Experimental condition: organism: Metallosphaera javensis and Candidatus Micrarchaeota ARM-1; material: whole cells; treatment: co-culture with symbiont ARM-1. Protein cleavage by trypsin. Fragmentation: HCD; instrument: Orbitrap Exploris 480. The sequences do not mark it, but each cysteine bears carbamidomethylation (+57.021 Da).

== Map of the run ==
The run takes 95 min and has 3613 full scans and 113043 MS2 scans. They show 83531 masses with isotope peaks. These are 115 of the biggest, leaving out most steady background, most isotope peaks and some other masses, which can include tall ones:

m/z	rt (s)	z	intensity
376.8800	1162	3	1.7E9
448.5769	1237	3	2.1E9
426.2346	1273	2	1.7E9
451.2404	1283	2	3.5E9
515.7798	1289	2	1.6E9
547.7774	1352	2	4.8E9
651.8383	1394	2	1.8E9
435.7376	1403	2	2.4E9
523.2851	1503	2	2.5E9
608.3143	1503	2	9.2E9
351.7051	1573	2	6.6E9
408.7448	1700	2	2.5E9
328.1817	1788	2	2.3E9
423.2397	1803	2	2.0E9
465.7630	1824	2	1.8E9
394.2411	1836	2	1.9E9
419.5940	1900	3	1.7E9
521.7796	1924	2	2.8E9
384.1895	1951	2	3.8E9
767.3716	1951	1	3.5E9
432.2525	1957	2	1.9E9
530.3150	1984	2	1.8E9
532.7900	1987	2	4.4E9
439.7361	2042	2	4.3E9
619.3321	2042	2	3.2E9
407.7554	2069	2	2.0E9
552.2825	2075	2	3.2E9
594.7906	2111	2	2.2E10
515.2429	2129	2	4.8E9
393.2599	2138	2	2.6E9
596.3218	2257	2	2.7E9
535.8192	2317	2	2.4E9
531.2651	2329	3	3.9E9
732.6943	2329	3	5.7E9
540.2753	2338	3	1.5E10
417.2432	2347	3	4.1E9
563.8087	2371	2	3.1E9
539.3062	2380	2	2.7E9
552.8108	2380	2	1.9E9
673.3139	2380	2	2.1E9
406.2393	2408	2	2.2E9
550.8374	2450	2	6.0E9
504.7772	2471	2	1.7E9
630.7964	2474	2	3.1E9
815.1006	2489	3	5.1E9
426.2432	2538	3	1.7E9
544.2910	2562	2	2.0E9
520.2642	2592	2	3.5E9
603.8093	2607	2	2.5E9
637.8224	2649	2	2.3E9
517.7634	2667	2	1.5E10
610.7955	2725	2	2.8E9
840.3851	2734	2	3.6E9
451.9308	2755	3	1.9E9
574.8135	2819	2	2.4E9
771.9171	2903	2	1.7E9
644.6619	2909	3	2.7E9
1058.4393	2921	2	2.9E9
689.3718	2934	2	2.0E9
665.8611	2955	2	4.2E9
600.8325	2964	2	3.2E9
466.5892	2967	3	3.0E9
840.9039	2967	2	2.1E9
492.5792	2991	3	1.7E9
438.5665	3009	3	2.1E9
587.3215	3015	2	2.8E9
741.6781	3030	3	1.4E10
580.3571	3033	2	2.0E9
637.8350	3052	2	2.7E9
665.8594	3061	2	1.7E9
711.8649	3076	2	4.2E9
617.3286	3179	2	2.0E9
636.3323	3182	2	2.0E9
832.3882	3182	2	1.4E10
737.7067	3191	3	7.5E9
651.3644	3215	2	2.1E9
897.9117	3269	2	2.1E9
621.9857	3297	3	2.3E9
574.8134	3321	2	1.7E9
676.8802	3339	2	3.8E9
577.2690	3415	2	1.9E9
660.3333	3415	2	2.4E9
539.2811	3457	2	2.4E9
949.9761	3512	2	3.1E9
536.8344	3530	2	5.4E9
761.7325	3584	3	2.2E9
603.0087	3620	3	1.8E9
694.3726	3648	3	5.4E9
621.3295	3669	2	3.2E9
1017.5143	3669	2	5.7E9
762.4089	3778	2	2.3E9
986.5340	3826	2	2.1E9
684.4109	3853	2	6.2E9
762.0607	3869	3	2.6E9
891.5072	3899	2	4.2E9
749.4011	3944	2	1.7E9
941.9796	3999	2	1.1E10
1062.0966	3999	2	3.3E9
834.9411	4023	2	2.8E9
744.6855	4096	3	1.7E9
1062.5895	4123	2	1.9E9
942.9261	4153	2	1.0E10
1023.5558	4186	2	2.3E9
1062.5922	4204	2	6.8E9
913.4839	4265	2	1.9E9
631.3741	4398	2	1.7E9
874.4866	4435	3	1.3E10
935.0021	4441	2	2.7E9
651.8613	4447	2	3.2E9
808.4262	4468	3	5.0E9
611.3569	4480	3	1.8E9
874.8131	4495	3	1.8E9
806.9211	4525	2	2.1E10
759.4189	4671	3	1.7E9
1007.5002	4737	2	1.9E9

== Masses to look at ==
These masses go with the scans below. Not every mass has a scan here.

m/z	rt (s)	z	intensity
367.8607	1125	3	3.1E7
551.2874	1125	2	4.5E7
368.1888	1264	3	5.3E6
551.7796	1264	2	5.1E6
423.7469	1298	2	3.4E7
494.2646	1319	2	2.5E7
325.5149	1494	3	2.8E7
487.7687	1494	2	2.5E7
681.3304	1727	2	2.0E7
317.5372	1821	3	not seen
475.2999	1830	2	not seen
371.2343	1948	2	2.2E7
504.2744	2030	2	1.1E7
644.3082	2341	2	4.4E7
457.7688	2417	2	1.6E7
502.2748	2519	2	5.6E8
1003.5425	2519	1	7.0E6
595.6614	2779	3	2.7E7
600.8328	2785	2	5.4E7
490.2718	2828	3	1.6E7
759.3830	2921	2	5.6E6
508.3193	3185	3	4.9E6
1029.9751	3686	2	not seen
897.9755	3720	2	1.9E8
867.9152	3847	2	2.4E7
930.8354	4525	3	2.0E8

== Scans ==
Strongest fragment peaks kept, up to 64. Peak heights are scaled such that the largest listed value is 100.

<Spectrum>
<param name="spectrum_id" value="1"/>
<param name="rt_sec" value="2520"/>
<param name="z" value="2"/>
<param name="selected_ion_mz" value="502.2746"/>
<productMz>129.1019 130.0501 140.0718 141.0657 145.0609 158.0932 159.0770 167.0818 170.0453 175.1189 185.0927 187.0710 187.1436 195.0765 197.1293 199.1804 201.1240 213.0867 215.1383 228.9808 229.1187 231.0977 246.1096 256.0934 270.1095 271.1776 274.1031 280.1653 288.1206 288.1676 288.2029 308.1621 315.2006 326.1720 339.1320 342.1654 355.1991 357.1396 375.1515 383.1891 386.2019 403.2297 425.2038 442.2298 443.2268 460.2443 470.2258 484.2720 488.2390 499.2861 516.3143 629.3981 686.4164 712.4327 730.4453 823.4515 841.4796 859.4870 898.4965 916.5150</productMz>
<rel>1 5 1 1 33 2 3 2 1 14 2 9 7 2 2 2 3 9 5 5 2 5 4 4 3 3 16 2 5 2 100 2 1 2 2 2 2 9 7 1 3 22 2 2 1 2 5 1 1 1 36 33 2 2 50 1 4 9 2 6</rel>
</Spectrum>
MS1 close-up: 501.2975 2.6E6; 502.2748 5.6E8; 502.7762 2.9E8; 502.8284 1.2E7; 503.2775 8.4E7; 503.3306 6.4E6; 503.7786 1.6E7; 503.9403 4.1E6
What each peak is: 175.1189 (y1); 288.2029 (y2); 403.2297 (y3); 516.3143 (y4); 629.3981 (y5); 315.2006 (y5 2+); 730.4453 (y6); 859.4870 (y7); 916.5150 (y8); 145.0609 (b2); 274.1031 (b3); 375.1515 (b4); 488.2390 (b5); 158.0932 (y1-NH3); 271.1776 (y2-NH3); 386.2019 (y3-NH3); 499.2861 (y4-NH3); 712.4327 (y6-H2O); 841.4796 (y7-H2O); 898.4965 (y8-H2O); 256.0934 (b3-H2O); 357.1396 (b4-H2O); 470.2258 (b5-H2O); 246.1096 (a3); 159.0770 (internal GE-CO); 187.0710 (internal GE); 187.1436 (internal TL-CO); 197.1293 (internal TL-H2O); 201.1240 (internal ID-CO); 213.0867 (internal ET-H2O); 215.1383 (internal TL); 229.1187 (internal ID); 231.0977 (internal ET); 270.1095 (internal GET-H2O); 288.1206 (internal GET)
Leading candidate: SGETLIDIR (confident)

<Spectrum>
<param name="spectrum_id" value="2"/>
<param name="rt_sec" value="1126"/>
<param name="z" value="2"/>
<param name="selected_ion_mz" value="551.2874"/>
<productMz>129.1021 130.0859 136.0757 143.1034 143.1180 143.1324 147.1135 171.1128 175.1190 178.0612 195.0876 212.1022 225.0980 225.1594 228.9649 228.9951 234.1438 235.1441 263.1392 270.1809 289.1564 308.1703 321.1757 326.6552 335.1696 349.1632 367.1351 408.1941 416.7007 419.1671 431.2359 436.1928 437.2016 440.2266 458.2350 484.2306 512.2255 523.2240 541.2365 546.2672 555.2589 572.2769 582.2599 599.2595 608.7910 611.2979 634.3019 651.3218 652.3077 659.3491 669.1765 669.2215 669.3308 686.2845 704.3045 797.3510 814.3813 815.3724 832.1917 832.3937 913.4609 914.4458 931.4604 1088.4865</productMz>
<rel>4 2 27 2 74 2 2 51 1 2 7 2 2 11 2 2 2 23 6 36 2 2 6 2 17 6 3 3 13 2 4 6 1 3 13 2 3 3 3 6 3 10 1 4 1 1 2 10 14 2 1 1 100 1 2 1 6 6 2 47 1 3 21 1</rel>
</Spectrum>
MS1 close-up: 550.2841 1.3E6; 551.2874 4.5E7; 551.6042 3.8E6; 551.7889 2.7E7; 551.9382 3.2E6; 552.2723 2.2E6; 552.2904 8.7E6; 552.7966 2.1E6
What each peak is: 147.1135 (y1); 234.1438 (y2); 321.1757 (y3); 458.2350 (y4); 572.2769 (y5); 669.3308 (y6); 335.1696 (y6 2+); 832.3937 (y7); 416.7007 (y7 2+); 931.4604 (y8); 171.1128 (b2); 270.1809 (b3); 129.1021 (y1-H2O); 130.0859 (y1-NH3); 440.2266 (y4-H2O); 651.3218 (y6-H2O); 652.3077 (y6-NH3); 326.6552 (y6-NH3 2+); 814.3813 (y7-H2O); 815.3724 (y7-NH3); 913.4609 (y8-H2O); 143.1180 (a2); 212.1022 (internal PN); 225.0980 (internal HS); 235.1441 (internal VY-CO); 263.1392 (internal VY); 349.1632 (internal PNH); 436.1928 (internal PNHS); 512.2255 (internal YPNH); 523.2240 (internal PNHSS); 136.0757 (Y immonium)
Leading candidate: GIVYPNHSSK (confident)

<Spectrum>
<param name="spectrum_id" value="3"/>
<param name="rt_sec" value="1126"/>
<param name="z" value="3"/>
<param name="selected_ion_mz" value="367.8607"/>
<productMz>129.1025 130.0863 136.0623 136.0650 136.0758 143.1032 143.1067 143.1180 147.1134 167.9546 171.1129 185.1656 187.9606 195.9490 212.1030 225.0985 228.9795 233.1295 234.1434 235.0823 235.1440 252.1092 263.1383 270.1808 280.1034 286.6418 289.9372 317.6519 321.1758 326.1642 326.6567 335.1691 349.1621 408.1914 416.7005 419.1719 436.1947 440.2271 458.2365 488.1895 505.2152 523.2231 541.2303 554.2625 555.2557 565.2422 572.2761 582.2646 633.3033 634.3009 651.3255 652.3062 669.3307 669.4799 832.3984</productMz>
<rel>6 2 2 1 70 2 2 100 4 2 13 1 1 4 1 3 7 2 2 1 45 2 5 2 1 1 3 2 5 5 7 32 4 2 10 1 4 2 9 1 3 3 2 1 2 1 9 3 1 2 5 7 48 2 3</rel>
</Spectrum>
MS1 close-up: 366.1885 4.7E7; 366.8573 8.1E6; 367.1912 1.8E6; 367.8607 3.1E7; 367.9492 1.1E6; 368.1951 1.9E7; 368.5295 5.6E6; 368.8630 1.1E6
The same neutral mass as scan 2, at another charge and at about the same time. Recurring here: that scan's y2, y3, y4, y5, y6, y6 2+, y7 and y7 2+.
What each peak is: 147.1134 (y1); 234.1434 (y2); 321.1758 (y3); 458.2365 (y4); 572.2761 (y5); 286.6418 (y5 2+); 669.3307 (y6); 335.1691 (y6 2+); 832.3984 (y7); 416.7005 (y7 2+); 171.1129 (b2); 270.1808 (b3); 129.1025 (y1-H2O); 130.0863 (y1-NH3); 440.2271 (y4-H2O); 554.2625 (y5-H2O); 555.2557 (y5-NH3); 651.3255 (y6-H2O); 652.3062 (y6-NH3); 326.1642 (y6-H2O 2+); 326.6567 (y6-NH3 2+); 408.1914 (y7-NH3 2+); 143.1180 (a2); 212.1030 (internal PN); 225.0985 (internal HS); 235.1440 (internal VY-CO); 252.1092 (internal NH); 263.1383 (internal VY); 349.1621 (internal PNH); 436.1947 (internal PNHS); 523.2231 (internal PNHSS); 136.0758 (Y immonium)
Leading candidate: GIVYPNHSSK (confident)

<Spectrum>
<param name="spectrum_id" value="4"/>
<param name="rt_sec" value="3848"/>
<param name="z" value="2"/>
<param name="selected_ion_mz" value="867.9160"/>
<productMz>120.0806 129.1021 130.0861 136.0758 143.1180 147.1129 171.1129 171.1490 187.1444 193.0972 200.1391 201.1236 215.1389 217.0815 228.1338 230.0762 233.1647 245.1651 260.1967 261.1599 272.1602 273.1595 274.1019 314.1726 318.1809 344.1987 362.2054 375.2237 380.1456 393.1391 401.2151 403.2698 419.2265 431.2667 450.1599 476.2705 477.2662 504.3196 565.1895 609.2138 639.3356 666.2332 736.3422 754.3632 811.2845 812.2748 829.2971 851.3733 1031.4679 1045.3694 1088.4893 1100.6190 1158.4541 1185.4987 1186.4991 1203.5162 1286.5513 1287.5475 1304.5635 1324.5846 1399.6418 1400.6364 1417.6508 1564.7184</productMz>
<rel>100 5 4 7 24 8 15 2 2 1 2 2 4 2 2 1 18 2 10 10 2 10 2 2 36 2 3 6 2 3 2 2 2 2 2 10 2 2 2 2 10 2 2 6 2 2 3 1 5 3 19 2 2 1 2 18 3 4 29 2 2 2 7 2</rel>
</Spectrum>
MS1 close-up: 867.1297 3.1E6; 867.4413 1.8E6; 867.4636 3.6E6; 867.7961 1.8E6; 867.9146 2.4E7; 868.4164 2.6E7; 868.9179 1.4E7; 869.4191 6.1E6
What each peak is: 147.1129 (y1); 260.1967 (y2); 375.2237 (y3); 476.2705 (y4); 639.3356 (y5); 754.3632 (y6); 1031.4679 (y8); 1088.4893 (y9); 1203.5162 (y10); 1304.5635 (y11); 1417.6508 (y12); 1564.7184 (y13); 171.1129 (b2); 318.1809 (b3); 431.2667 (b4); 129.1021 (y1-H2O); 130.0861 (y1-NH3); 851.3733 (y7-NH3); 1185.4987 (y10-H2O); 1186.4991 (y10-NH3); 1286.5513 (y11-H2O); 1287.5475 (y11-NH3); 1399.6418 (y12-H2O); 143.1180 (a2); 403.2698 (a4); 187.1444 (internal LT-CO); 215.1389 (internal LT); 217.0815 (internal TD); 230.0762 (internal ND); 233.1647 (internal IF-CO); 261.1599 (internal IF); 274.1019 (internal TDG); 344.1987 (internal FLT-H2O); 362.2054 (internal FLT); 380.1456 (internal DYT); 393.1391 (internal YND); 450.1599 (internal DGYN); 120.0806 (F immonium); 136.0758 (Y immonium); 1400.6364 (y12-H2O isotope)
Leading candidate: GIFLTDGYNDYTDLK (confident)

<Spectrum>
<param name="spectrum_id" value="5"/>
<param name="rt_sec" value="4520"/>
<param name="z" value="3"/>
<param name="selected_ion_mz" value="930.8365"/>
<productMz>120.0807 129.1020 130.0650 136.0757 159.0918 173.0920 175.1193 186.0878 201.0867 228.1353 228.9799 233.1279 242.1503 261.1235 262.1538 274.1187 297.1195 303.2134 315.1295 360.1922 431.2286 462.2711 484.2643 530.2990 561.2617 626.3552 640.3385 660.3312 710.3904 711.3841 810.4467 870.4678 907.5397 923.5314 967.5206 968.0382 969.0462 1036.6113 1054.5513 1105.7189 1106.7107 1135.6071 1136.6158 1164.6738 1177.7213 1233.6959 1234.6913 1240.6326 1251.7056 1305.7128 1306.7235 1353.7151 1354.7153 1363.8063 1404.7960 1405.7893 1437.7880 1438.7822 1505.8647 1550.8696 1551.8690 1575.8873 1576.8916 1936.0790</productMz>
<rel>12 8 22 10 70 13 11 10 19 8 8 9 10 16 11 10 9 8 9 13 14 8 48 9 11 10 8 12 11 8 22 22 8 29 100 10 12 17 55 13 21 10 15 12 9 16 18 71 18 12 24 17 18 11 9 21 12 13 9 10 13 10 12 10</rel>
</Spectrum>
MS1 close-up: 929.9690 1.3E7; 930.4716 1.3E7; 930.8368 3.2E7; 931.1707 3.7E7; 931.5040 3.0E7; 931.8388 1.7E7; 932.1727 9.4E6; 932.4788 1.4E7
What each peak is: 175.1193 (y1); 561.2617 (y5); 660.3312 (y6); 870.4678 (y8); 967.5206 (y9); 484.2643 (y9 2+); 1054.5513 (y10); 1240.6326 (y11); 1353.7151 (y12); 640.3385 (b6); 711.3841 (b7); 810.4467 (b8); 923.5314 (b9); 462.2711 (b9 2+); 1036.6113 (b10); 1164.6738 (b11); 1251.7056 (b12); 626.3552 (b12 2+); 1437.7880 (b13); 1550.8696 (b14); 1233.6959 (b12-H2O); 710.3904 (b13-H2O 2+); 173.0920 (internal EA-CO); 201.0867 (internal EA); 242.1503 (internal LQ); 274.1187 (internal SW); 159.0918 (W immonium); 1234.6913 (b12-H2O isotope); 1354.7153 (y12 isotope); 1438.7822 (b13 isotope); 1551.8690 (b14 isotope)
Leading candidate: TLRPGDAVILQSWIWSPPIVGEAER (confident)

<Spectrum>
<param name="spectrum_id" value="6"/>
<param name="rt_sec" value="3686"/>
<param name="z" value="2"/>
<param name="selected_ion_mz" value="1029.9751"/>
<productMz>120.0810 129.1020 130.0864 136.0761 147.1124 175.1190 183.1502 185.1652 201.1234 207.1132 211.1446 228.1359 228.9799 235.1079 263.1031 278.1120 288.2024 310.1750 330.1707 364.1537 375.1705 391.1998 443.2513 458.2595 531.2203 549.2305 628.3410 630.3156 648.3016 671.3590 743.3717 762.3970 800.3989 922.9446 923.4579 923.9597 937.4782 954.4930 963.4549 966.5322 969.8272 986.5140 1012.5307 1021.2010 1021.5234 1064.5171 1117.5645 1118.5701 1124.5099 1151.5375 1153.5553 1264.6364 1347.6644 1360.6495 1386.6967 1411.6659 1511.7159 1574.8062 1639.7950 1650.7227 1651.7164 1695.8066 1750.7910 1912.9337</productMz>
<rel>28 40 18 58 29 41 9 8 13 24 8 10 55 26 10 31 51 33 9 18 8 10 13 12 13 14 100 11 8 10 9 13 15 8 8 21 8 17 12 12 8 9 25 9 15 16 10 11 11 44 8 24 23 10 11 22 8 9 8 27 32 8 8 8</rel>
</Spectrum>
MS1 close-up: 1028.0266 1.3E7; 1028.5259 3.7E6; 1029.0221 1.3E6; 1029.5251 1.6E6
What each peak is: 175.1190 (y1); 288.2024 (y2); 628.3410 (y5); 743.3717 (y6); 800.3989 (y7); 963.4549 (y8); 1064.5171 (y9); 1151.5375 (y10); 1264.6364 (y11); 1411.6659 (y12); 263.1031 (b2); 549.2305 (b6); 648.3016 (b7); 1347.6644 (y12-CH4SO); 531.2203 (b6-H2O); 235.1079 (a2); 201.1234 (internal IS); 228.1359 (internal GAV); 375.1705 (internal GAVM(ox)); 120.0810 (F immonium); 136.0761 (Y immonium)
Leading candidate: DFGTGAVM(ox)ISTYGDPQDIR (fairly confident); else DFTGGAVM(ox)ISTYGDPQDIR (doubtful)
These differ by one swap of neighbours.

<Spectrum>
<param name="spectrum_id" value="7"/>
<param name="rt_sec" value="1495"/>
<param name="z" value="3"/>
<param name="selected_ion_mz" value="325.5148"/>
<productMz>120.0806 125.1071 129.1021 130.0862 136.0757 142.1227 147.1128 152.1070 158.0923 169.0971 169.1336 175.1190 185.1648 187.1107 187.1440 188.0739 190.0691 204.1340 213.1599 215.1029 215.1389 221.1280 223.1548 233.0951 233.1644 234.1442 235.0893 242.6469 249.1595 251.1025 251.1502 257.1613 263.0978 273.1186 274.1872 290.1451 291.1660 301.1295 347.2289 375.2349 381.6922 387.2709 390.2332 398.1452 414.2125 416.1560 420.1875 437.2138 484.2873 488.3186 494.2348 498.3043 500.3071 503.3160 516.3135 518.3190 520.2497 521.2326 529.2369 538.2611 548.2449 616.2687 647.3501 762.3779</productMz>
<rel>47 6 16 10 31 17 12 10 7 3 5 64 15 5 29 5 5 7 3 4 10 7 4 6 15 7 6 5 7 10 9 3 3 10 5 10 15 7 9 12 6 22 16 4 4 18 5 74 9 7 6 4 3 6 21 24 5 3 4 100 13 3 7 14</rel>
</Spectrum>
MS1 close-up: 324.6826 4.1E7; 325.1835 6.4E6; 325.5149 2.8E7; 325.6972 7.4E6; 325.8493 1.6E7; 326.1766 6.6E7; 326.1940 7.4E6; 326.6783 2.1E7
What each peak is: 147.1128 (y1); 234.1442 (y2); 347.2289 (y3); 484.2873 (y4); 242.6469 (y4 2+); 647.3501 (y5); 762.3779 (y6); 381.6922 (y6 2+); 213.1599 (b2); 129.1021 (y1-H2O); 130.0862 (y1-NH3); 185.1648 (a2); 136.0757 (Y immonium)
Leading candidate: LVDYHLSK (confident)

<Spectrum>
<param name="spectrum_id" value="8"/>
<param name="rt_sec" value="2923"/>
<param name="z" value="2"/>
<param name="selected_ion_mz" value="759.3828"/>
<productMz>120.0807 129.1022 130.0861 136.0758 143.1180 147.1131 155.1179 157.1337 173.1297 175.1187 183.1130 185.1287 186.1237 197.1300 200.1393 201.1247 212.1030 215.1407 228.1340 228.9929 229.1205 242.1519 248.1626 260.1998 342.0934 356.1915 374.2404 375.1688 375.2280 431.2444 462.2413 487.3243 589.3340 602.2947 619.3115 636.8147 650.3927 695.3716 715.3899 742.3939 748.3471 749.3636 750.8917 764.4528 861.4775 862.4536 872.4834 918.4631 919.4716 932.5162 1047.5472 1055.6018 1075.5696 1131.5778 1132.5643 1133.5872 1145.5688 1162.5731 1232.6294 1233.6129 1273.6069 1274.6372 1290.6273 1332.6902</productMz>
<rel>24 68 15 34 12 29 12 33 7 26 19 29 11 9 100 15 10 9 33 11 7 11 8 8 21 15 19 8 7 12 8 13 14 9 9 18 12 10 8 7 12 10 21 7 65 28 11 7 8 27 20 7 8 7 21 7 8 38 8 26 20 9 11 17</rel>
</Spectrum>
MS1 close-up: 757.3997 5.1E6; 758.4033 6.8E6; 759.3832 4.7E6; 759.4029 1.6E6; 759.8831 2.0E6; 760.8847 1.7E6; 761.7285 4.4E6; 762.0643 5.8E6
What each peak is: 147.1131 (y1); 260.1998 (y2); 374.2404 (y3); 487.3243 (y4); 650.3927 (y5); 861.4775 (y7); 431.2444 (y7 2+); 932.5162 (y8); 1047.5472 (y9); 1162.5731 (y10); 1290.6273 (y11); 228.1340 (b2); 356.1915 (b3); 129.1022 (y1-H2O); 130.0861 (y1-NH3); 1273.6069 (y11-NH3); 636.8147 (y11-H2O 2+); 200.1393 (a2); 212.1030 (internal PN); 242.1519 (internal LQ); 375.1688 (internal PNY); 602.2947 (internal PNYLN); 136.0758 (Y immonium)
Leading candidate: NLQDDAPNYLNLK (confident)

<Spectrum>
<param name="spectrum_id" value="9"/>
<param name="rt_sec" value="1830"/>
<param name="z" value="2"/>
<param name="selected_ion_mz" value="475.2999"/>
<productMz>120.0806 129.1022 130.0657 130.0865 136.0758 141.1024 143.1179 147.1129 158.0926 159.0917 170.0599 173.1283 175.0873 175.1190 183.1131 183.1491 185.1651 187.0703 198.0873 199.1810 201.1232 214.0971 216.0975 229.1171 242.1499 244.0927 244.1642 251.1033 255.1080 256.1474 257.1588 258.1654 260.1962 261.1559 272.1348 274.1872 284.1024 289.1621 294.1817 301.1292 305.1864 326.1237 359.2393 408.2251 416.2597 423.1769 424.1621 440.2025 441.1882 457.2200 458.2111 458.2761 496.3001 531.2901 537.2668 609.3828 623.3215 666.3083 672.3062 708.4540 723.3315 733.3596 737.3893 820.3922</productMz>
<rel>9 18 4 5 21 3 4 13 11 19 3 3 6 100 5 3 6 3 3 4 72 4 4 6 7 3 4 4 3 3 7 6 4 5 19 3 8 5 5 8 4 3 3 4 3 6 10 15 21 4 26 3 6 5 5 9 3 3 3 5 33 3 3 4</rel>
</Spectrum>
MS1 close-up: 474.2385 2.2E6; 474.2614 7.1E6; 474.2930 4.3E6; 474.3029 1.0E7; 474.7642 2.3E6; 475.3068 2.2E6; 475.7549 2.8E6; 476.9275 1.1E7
What each peak is: 175.1190 (y1); 359.2393 (y3); 496.3001 (y4); 609.3828 (y5); 708.4540 (y6); 242.1499 (b3); 158.0926 (y1-NH3)
Leading candidate: GALVLHALR (confident)

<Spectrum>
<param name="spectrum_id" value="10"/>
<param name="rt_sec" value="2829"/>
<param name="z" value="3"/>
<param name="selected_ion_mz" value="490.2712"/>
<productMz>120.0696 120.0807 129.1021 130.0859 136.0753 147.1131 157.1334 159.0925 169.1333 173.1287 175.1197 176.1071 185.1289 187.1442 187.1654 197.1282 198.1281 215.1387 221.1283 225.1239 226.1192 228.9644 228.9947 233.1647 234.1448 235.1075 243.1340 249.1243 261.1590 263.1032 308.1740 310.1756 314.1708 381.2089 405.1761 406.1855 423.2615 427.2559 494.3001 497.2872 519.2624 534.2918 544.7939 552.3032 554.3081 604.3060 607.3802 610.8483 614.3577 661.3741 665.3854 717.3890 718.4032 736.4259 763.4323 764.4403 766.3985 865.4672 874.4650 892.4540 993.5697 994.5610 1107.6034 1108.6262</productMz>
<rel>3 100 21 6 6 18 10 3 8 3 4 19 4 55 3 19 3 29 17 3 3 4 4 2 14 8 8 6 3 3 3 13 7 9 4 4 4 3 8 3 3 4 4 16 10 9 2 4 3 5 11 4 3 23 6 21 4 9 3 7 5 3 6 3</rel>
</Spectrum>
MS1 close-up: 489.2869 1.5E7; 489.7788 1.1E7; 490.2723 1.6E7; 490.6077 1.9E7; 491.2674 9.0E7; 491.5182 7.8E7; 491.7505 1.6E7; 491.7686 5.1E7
What each peak is: 147.1131 (y1); 234.1448 (y2); 381.2089 (y3); 494.3001 (y4); 607.3802 (y5); 736.4259 (y6); 865.4672 (y7); 993.5697 (y8); 497.2872 (y8 2+); 1107.6034 (y9); 554.3081 (y9 2+); 610.8483 (y10 2+); 661.3741 (y11 2+); 249.1243 (b2); 129.1021 (y1-H2O); 130.0859 (y1-NH3); 221.1283 (a2); 187.1442 (internal TI-CO); 197.1282 (internal TI-H2O); 215.1387 (internal TI); 225.1239 (internal EI-H2O); 233.1647 (internal LF-CO); 235.1075 (internal FS); 243.1340 (internal EI); 261.1590 (internal LF); 120.0807 (F immonium)
Leading candidate: FTINKEEILFSK (confident)

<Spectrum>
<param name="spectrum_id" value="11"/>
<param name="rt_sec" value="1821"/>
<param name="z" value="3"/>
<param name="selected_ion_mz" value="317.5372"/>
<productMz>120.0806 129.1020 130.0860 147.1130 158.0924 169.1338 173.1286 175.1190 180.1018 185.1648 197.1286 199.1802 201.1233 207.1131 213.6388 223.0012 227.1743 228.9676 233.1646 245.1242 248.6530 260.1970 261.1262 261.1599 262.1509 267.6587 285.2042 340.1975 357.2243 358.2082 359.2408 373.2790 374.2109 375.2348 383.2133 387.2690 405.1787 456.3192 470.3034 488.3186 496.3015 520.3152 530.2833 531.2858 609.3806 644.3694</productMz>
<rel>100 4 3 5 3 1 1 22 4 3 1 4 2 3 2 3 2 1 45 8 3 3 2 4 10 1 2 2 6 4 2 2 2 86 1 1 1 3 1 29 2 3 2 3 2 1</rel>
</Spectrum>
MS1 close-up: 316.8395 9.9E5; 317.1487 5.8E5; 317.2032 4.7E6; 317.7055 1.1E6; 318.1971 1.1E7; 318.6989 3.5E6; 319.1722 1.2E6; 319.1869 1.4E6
What each peak is: 175.1190 (y1); 359.2408 (y3); 496.3015 (y4); 248.6530 (y4 2+); 609.3806 (y5); 158.0924 (y1-NH3)
Leading candidate: GALVLHALR picked at isotope +1 (tentative)

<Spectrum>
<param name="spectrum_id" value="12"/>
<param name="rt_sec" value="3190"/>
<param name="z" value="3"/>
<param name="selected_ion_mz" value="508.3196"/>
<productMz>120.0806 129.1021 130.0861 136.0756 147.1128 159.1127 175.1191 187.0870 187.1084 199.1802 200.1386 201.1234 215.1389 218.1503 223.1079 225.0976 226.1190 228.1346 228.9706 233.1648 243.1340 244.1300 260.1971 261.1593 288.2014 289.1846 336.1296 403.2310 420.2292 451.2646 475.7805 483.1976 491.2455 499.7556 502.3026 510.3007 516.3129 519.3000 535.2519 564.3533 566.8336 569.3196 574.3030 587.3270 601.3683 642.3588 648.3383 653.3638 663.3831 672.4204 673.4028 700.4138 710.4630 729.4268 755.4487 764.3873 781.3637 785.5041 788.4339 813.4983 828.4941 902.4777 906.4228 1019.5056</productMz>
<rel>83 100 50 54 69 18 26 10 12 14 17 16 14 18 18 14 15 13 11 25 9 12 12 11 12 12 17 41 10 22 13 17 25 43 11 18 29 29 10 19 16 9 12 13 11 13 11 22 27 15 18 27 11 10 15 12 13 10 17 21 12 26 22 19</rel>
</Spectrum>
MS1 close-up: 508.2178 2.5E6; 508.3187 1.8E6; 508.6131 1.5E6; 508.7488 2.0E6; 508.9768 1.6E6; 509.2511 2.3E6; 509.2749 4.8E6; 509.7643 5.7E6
What each peak is: 147.1128 (y1); 260.1971 (y2); 710.4630 (y6); 587.3270 (b5); 700.4138 (b6); 813.4983 (b7); 475.7805 (b8 2+); 519.3000 (b9 2+); 129.1021 (y1-H2O); 130.0861 (y1-NH3); 120.0806 (b2-NH3 2+); 569.3196 (b5-H2O); 510.3007 (b9-H2O 2+); 566.8336 (b10-H2O 2+); 672.4204 (a6); 785.5041 (a7); 451.2646 (internal SLIH)
Leading candidate: RVFPSLIHSLLLK (confident)
Further peaks fit a co-eluting peptide: IFDKLEELDCIK, charge 3, m/z 508.26; its peaks: 261.1593 (b2); 420.2292 (y3); 535.2519 (y4); 648.3383 (y5); 906.4228 (y7); 1019.5056 (y8)

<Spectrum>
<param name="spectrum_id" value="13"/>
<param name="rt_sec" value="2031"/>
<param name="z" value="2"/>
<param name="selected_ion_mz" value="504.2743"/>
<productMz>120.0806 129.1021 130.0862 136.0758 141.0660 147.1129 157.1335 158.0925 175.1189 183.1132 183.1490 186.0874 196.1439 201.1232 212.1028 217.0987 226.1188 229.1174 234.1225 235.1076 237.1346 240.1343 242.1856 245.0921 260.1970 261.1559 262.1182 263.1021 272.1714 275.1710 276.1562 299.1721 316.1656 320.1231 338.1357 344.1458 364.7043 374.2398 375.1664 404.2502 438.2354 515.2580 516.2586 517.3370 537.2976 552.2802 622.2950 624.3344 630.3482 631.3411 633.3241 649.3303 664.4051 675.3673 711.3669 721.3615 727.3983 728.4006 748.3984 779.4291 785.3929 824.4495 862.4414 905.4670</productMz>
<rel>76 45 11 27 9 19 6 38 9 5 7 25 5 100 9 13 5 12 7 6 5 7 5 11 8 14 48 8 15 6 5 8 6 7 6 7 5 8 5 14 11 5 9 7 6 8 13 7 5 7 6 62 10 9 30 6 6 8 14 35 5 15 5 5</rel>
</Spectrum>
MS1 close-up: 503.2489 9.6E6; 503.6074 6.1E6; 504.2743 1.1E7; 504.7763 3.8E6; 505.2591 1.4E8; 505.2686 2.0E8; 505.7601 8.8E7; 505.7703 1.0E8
What each peak is: none made
Leading candidate: unknown

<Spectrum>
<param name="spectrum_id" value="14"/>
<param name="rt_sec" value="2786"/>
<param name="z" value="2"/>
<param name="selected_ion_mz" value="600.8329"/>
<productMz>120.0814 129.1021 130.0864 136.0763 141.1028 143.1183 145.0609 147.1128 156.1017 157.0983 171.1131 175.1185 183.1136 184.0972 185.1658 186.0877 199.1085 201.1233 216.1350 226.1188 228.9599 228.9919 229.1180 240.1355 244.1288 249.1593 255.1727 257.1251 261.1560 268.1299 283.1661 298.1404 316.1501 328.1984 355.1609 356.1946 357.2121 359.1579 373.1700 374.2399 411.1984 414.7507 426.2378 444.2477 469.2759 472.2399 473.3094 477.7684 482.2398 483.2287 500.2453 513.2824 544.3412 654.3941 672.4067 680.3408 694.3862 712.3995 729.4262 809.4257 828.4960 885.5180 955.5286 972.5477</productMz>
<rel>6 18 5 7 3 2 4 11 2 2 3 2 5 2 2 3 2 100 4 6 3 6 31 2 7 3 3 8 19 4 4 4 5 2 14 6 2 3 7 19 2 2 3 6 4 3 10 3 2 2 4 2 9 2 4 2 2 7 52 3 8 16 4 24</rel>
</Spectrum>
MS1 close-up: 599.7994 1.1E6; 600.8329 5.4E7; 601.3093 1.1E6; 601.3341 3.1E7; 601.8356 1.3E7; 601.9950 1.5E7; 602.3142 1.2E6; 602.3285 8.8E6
What each peak is: 147.1128 (y1); 261.1560 (y2); 374.2399 (y3); 473.3094 (y4); 544.3412 (y5); 672.4067 (y6); 729.4262 (y7); 828.4960 (y8); 414.7507 (y8 2+); 885.5180 (y9); 972.5477 (y10); 229.1180 (b2); 316.1501 (b3); 373.1700 (b4); 472.2399 (b5); 129.1021 (y1-H2O); 130.0864 (y1-NH3); 244.1288 (y2-NH3); 357.2121 (y3-NH3); 712.3995 (y7-NH3); 955.5286 (y10-NH3); 477.7684 (y10-H2O 2+); 298.1404 (b3-H2O); 355.1609 (b4-H2O); 201.1233 (a2); 444.2477 (a5); 143.1183 (internal AV-CO); 145.0609 (internal SG); 157.0983 (internal GV); 171.1131 (internal AV); 186.0877 (internal GQ); 257.1251 (internal GQA); 356.1946 (internal VGQA)
Leading candidate: DLSGVGQAVLNK (confident)

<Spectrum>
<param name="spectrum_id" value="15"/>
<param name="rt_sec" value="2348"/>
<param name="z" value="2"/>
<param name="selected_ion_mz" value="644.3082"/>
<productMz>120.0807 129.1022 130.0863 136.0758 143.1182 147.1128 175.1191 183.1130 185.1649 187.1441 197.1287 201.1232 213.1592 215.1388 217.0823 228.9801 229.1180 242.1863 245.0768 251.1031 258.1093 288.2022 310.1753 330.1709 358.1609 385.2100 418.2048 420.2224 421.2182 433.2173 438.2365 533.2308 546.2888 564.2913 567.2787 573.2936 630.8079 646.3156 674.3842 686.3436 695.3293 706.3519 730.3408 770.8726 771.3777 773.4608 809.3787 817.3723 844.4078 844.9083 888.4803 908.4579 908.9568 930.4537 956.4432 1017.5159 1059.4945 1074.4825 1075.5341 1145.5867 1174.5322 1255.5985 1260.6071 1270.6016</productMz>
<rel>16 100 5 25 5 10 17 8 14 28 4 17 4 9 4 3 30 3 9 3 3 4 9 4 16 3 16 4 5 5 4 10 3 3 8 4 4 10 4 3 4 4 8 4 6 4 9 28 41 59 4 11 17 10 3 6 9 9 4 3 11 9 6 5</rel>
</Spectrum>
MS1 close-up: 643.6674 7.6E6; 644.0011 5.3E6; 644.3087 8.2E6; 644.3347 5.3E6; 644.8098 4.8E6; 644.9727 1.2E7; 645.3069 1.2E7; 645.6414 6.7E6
What each peak is: 147.1128 (y1); 310.1753 (y2); 438.2365 (y3); 567.2787 (y4); 730.3408 (y5); 817.3723 (y6); 930.4537 (y7); 1059.4945 (y8); 1174.5322 (y9); 229.1180 (b2); 358.1609 (b3); 129.1022 (y1-H2O); 130.0863 (y1-NH3); 420.2224 (y3-H2O); 201.1232 (a2); 330.1709 (a3); 136.0758 (Y immonium)
Leading candidate: LDELSYEQYK (confident)

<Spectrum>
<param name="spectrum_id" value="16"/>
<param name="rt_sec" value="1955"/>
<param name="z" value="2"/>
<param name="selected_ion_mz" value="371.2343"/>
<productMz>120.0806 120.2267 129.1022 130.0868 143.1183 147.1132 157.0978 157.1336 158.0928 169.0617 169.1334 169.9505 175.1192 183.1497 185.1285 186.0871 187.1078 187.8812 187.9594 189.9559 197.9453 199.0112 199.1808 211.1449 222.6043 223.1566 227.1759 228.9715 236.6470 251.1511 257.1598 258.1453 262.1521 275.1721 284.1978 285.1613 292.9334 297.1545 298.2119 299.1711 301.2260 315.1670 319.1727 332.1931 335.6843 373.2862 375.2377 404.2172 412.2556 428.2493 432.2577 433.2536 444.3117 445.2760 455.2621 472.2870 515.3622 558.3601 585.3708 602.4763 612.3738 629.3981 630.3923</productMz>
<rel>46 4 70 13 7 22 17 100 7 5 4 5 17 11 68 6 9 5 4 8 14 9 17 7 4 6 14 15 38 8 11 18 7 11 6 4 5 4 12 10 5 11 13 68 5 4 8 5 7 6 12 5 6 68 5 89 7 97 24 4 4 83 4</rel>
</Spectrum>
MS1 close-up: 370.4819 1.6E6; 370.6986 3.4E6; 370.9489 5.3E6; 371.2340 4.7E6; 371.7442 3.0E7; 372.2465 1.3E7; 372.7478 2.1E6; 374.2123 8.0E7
What each peak is: 175.1192 (y1); 262.1521 (y2); 375.2377 (y3); 472.2870 (y4); 236.6470 (y4 2+); 585.3708 (y5); 157.0978 (b2); 158.0928 (y1-NH3); 455.2621 (y4-NH3); 129.1022 (a2)
Leading candidate: GVLPISR (leaning)

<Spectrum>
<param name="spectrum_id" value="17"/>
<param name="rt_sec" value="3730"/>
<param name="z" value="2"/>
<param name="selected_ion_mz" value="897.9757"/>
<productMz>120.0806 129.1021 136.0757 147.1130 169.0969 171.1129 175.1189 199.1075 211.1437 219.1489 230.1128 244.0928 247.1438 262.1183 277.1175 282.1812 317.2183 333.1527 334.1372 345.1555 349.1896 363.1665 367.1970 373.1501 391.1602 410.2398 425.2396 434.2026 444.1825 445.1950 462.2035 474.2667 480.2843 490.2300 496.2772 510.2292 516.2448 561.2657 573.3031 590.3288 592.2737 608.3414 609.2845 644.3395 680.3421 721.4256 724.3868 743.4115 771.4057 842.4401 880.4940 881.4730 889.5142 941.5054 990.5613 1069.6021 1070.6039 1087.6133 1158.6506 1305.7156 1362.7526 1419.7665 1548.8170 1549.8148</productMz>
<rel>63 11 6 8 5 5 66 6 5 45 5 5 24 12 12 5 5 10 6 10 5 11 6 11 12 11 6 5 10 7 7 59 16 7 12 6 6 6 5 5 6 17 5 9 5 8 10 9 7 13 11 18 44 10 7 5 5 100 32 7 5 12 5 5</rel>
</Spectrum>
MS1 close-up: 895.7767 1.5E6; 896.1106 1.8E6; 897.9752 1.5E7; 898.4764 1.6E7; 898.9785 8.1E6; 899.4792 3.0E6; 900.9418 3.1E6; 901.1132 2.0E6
What each peak is: 147.1130 (y1); 317.2183 (y3); 480.2843 (y4); 608.3414 (y5); 721.4256 (y6); 889.5142 (y8); 990.5613 (y9); 1087.6133 (y10); 1158.6506 (y11); 1305.7156 (y12); 1362.7526 (y13); 1419.7665 (y14); 1548.8170 (y15); 247.1438 (b2); 490.2300 (b5); 129.1021 (y1-H2O); 1069.6021 (y10-H2O); 219.1489 (a2); 169.0969 (internal AP); 171.1129 (internal AV); 199.1075 (internal PT); 244.0928 (internal EGG); 262.1183 (internal GGF); 277.1175 (internal FE); 282.1812 (internal PAL); 334.1372 (internal FEG); 363.1665 (internal QYA); 367.1970 (internal APTP); 391.1602 (internal FEGG); 410.2398 (internal PALQ); 573.3031 (internal PALQY); 644.3395 (internal PALQYA); 120.0806 (F immonium); 136.0757 (Y immonium); 1070.6039 (y10-H2O isotope); 1549.8148 (y15 isotope)
Leading candidate: VFEGGFAPTPALQYAVK (confident)

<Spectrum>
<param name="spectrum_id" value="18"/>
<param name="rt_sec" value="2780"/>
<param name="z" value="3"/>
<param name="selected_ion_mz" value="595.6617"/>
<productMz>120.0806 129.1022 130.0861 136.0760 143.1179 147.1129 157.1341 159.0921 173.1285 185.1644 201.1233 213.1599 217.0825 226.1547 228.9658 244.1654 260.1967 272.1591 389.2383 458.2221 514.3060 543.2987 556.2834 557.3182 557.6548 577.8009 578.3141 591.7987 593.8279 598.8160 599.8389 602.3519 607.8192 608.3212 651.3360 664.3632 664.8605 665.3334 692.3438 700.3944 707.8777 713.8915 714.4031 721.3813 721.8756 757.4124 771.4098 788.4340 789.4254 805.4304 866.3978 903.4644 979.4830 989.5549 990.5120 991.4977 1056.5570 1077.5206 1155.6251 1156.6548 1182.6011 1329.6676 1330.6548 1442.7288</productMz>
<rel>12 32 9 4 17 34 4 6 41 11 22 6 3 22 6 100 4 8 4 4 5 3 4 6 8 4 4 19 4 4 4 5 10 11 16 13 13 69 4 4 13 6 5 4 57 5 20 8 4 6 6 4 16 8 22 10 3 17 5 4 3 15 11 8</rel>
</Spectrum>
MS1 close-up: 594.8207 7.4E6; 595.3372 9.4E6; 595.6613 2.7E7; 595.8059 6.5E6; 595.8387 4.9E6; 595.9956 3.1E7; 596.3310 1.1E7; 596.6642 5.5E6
What each peak is: none made
Leading candidate: unknown

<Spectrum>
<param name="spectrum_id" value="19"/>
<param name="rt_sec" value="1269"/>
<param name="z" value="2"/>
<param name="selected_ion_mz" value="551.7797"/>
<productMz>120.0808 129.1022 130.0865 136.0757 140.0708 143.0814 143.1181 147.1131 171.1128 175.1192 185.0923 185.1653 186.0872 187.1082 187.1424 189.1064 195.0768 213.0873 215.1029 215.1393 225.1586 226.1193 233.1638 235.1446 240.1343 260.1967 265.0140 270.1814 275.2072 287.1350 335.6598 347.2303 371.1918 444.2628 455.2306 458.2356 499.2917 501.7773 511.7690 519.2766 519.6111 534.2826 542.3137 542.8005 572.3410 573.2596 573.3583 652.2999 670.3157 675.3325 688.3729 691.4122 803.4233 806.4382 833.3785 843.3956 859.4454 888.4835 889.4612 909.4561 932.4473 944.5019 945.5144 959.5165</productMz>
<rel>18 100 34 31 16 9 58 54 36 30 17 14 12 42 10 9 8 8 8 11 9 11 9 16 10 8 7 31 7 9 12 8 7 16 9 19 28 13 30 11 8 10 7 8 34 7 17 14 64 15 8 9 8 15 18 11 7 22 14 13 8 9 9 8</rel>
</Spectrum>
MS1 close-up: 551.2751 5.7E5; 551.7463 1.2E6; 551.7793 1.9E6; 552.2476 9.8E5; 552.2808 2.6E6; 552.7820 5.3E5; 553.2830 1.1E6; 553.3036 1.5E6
Relative to scan 3, this peptide measures about 0.98 Da heavier. Recurring here: scan 3's b2, b3, y1 and y4. Moved by the same mass, divided by the ion's charge: scan 3's y5 to 573.2596, y5 2+ to 287.1350, y6 to 670.3157, y6 2+ to 335.6598, y7 to 833.3785.
What each peak is: 147.1131 (y1); 458.2356 (y4); 573.2596 (y5); 287.1350 (y5 2+); 670.3157 (y6); 335.6598 (y6 2+); 833.3785 (y7); 932.4473 (y8); 171.1128 (b2); 270.1814 (b3); 129.1022 (y1-H2O); 130.0865 (y1-NH3); 652.2999 (y6-H2O); 143.1181 (a2); 136.0757 (Y immonium)
Leading candidate: GIVYPN(deam)HSSK (confident)

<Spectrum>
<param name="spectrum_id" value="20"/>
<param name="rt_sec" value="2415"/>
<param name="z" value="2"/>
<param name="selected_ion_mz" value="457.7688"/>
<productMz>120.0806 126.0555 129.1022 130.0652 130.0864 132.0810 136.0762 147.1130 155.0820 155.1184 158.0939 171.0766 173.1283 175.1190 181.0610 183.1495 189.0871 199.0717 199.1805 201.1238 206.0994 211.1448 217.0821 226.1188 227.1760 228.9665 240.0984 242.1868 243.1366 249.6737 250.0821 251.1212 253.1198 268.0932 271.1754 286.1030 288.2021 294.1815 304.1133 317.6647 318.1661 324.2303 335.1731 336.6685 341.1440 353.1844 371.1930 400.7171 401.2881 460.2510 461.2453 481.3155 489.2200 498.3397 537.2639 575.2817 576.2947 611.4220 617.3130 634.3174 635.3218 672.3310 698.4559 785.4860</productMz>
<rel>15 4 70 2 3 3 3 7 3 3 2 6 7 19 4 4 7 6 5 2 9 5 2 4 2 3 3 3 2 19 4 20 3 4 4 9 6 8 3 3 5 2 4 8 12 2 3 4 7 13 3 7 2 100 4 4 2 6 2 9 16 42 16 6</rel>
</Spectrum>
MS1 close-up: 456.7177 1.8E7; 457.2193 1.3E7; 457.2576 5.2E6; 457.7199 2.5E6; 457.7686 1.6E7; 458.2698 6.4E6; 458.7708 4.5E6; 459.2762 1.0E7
What each peak is: none made
Leading candidate: unknown

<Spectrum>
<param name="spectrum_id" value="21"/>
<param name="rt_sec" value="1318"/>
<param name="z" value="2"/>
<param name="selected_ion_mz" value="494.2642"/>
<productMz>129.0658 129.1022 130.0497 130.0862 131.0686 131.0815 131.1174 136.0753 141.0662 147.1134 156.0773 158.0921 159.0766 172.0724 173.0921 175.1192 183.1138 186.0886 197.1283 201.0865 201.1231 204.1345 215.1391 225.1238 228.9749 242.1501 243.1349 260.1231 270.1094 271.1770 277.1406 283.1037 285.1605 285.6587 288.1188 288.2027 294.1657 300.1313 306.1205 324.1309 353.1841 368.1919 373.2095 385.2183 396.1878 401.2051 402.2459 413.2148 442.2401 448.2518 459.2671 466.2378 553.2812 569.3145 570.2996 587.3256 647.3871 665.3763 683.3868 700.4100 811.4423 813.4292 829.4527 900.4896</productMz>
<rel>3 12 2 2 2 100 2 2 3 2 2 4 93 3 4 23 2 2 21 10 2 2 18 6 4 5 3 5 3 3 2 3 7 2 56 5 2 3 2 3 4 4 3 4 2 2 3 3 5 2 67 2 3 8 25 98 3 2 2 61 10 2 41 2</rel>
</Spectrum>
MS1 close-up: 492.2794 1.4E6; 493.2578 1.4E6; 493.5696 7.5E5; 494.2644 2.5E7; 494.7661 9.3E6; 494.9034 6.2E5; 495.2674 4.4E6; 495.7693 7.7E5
What each peak is: 175.1192 (y1); 288.2027 (y2); 402.2459 (y3); 459.2671 (y4); 587.3256 (y5); 294.1657 (y5 2+); 700.4100 (y6); 829.4527 (y7); 900.4896 (y8); 159.0766 (b2); 288.1188 (b3); 401.2051 (b4); 158.0921 (y1-NH3); 271.1770 (y2-NH3); 385.2183 (y3-NH3); 442.2401 (y4-NH3); 570.2996 (y5-NH3); 683.3868 (y6-NH3); 811.4423 (y7-H2O); 141.0662 (b2-H2O); 270.1094 (b3-H2O); 131.0815 (a2); 260.1231 (a3); 373.2095 (a4); 172.0724 (internal GN); 173.0921 (internal AE-CO); 186.0886 (internal QG); 201.0865 (internal AE); 215.1391 (internal EI-CO); 225.1238 (internal EI-H2O); 242.1501 (internal IQ); 243.1349 (internal EI); 300.1313 (internal QGN); 413.2148 (internal IQGN)
Leading candidate: SAEIQGNIR (confident)

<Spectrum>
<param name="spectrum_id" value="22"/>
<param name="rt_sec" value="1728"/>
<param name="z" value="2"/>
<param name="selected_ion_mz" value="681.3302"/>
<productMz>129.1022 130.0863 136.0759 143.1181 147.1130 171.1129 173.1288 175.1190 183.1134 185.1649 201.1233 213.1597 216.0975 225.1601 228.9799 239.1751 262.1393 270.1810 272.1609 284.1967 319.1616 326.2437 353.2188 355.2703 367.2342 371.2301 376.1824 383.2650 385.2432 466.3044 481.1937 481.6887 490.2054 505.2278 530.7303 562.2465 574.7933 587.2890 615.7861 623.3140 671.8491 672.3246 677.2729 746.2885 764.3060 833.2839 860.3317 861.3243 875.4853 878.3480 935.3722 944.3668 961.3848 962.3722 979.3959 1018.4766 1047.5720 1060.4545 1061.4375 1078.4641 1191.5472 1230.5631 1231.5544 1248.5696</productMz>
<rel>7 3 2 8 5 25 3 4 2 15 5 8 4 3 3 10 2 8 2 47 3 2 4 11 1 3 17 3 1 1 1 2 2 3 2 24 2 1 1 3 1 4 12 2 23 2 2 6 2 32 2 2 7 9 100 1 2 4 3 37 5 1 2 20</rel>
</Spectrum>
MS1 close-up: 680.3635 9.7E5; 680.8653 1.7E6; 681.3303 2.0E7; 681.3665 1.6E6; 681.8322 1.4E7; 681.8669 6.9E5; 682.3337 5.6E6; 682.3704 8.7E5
What each peak is: 147.1130 (y1); 262.1393 (y2); 319.1616 (y3); 376.1824 (y4); 505.2278 (y5); 562.2465 (y6); 677.2729 (y7); 764.3060 (y8); 878.3480 (y9); 979.3959 (y10); 490.2054 (y10 2+); 1078.4641 (y11); 1191.5472 (y12); 1248.5696 (y13); 171.1129 (b2); 284.1967 (b3); 383.2650 (b4); 129.1022 (y1-H2O); 130.0863 (y1-NH3); 746.2885 (y8-H2O); 860.3317 (y9-H2O); 861.3243 (y9-NH3); 961.3848 (y10-H2O); 962.3722 (y10-NH3); 481.1937 (y10-H2O 2+); 481.6887 (y10-NH3 2+); 1060.4545 (y11-H2O); 1061.4375 (y11-NH3); 530.7303 (y11-H2O 2+); 1230.5631 (y13-H2O); 615.7861 (y13-H2O 2+); 466.3044 (b5-H2O); 143.1181 (a2); 355.2703 (a4); 672.3246 (precursor-H2O 2+); 173.1288 (internal VT-CO); 183.1134 (internal VT-H2O); 185.1649 (internal LV-CO); 201.1233 (internal VT); 213.1597 (internal LV); 216.0975 (internal TN); 270.1810 (internal GLV); 371.2301 (internal GLVT)
Leading candidate: LGLVTNSDGEGGDK (confident)

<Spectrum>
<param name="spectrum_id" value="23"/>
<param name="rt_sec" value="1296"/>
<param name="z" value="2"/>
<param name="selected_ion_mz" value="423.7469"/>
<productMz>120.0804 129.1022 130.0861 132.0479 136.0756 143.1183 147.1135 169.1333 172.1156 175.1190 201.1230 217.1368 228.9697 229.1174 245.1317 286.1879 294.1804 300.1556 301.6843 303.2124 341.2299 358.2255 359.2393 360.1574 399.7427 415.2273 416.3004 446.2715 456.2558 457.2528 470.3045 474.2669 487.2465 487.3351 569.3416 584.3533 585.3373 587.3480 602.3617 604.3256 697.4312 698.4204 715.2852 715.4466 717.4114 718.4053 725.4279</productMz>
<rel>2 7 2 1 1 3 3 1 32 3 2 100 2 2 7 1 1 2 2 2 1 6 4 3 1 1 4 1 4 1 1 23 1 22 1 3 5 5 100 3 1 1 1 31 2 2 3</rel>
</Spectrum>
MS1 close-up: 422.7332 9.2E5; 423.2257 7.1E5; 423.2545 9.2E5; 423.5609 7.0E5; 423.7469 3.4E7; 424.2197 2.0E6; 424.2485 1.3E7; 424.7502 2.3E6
What each peak is: 147.1135 (y1); 303.2124 (y2); 416.3004 (y3); 487.3351 (y4); 602.3617 (y5); 301.6843 (y5 2+); 715.4466 (y6); 358.2255 (y6 2+); 245.1317 (b2); 360.1574 (b3); 129.1022 (y1-H2O); 130.0861 (y1-NH3); 286.1879 (y2-NH3); 470.3045 (y4-NH3); 584.3533 (y5-H2O); 585.3373 (y5-NH3); 697.4312 (y6-H2O); 698.4204 (y6-NH3); 217.1368 (a2); 415.2273 (precursor-NH3 2+); 201.1230 (internal ID-CO); 229.1174 (internal ID); 300.1556 (internal IDA); 341.2299 (internal ALR); 456.2558 (internal DALR)
Leading candidate: MIDALRK (confident)

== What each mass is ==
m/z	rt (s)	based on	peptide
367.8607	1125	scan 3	GIVYPNHSSK
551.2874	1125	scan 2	GIVYPNHSSK
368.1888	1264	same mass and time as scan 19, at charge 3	GIVYPN(deam)HSSK
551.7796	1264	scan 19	GIVYPN(deam)HSSK
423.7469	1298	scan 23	MIDALRK
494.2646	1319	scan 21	SAEIQGNIR
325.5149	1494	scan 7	LVDYHLSK
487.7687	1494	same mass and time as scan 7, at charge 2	LVDYHLSK
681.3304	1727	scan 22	LGLVTNSDGEGGDK
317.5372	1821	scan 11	GALVLHALR picked at isotope +1 (uncertain)
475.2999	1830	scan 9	GALVLHALR
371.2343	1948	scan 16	GVLPISR (uncertain)
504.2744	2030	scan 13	unknown
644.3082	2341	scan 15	LDELSYEQYK
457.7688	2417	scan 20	unknown
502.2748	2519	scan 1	SGETLIDIR
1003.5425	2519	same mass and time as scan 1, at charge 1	SGETLIDIR
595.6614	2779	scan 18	unknown
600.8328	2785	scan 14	DLSGVGQAVLNK
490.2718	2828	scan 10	FTINKEEILFSK
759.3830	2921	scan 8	NLQDDAPNYLNLK
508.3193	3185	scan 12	RVFPSLIHSLLLK
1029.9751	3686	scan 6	DFGTGAVM(ox)ISTYGDPQDIR
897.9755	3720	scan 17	VFEGGFAPTPALQYAVK
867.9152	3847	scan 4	GIFLTDGYNDYTDLK
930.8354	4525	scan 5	TLRPGDAVILQSWIWSPPIVGEAER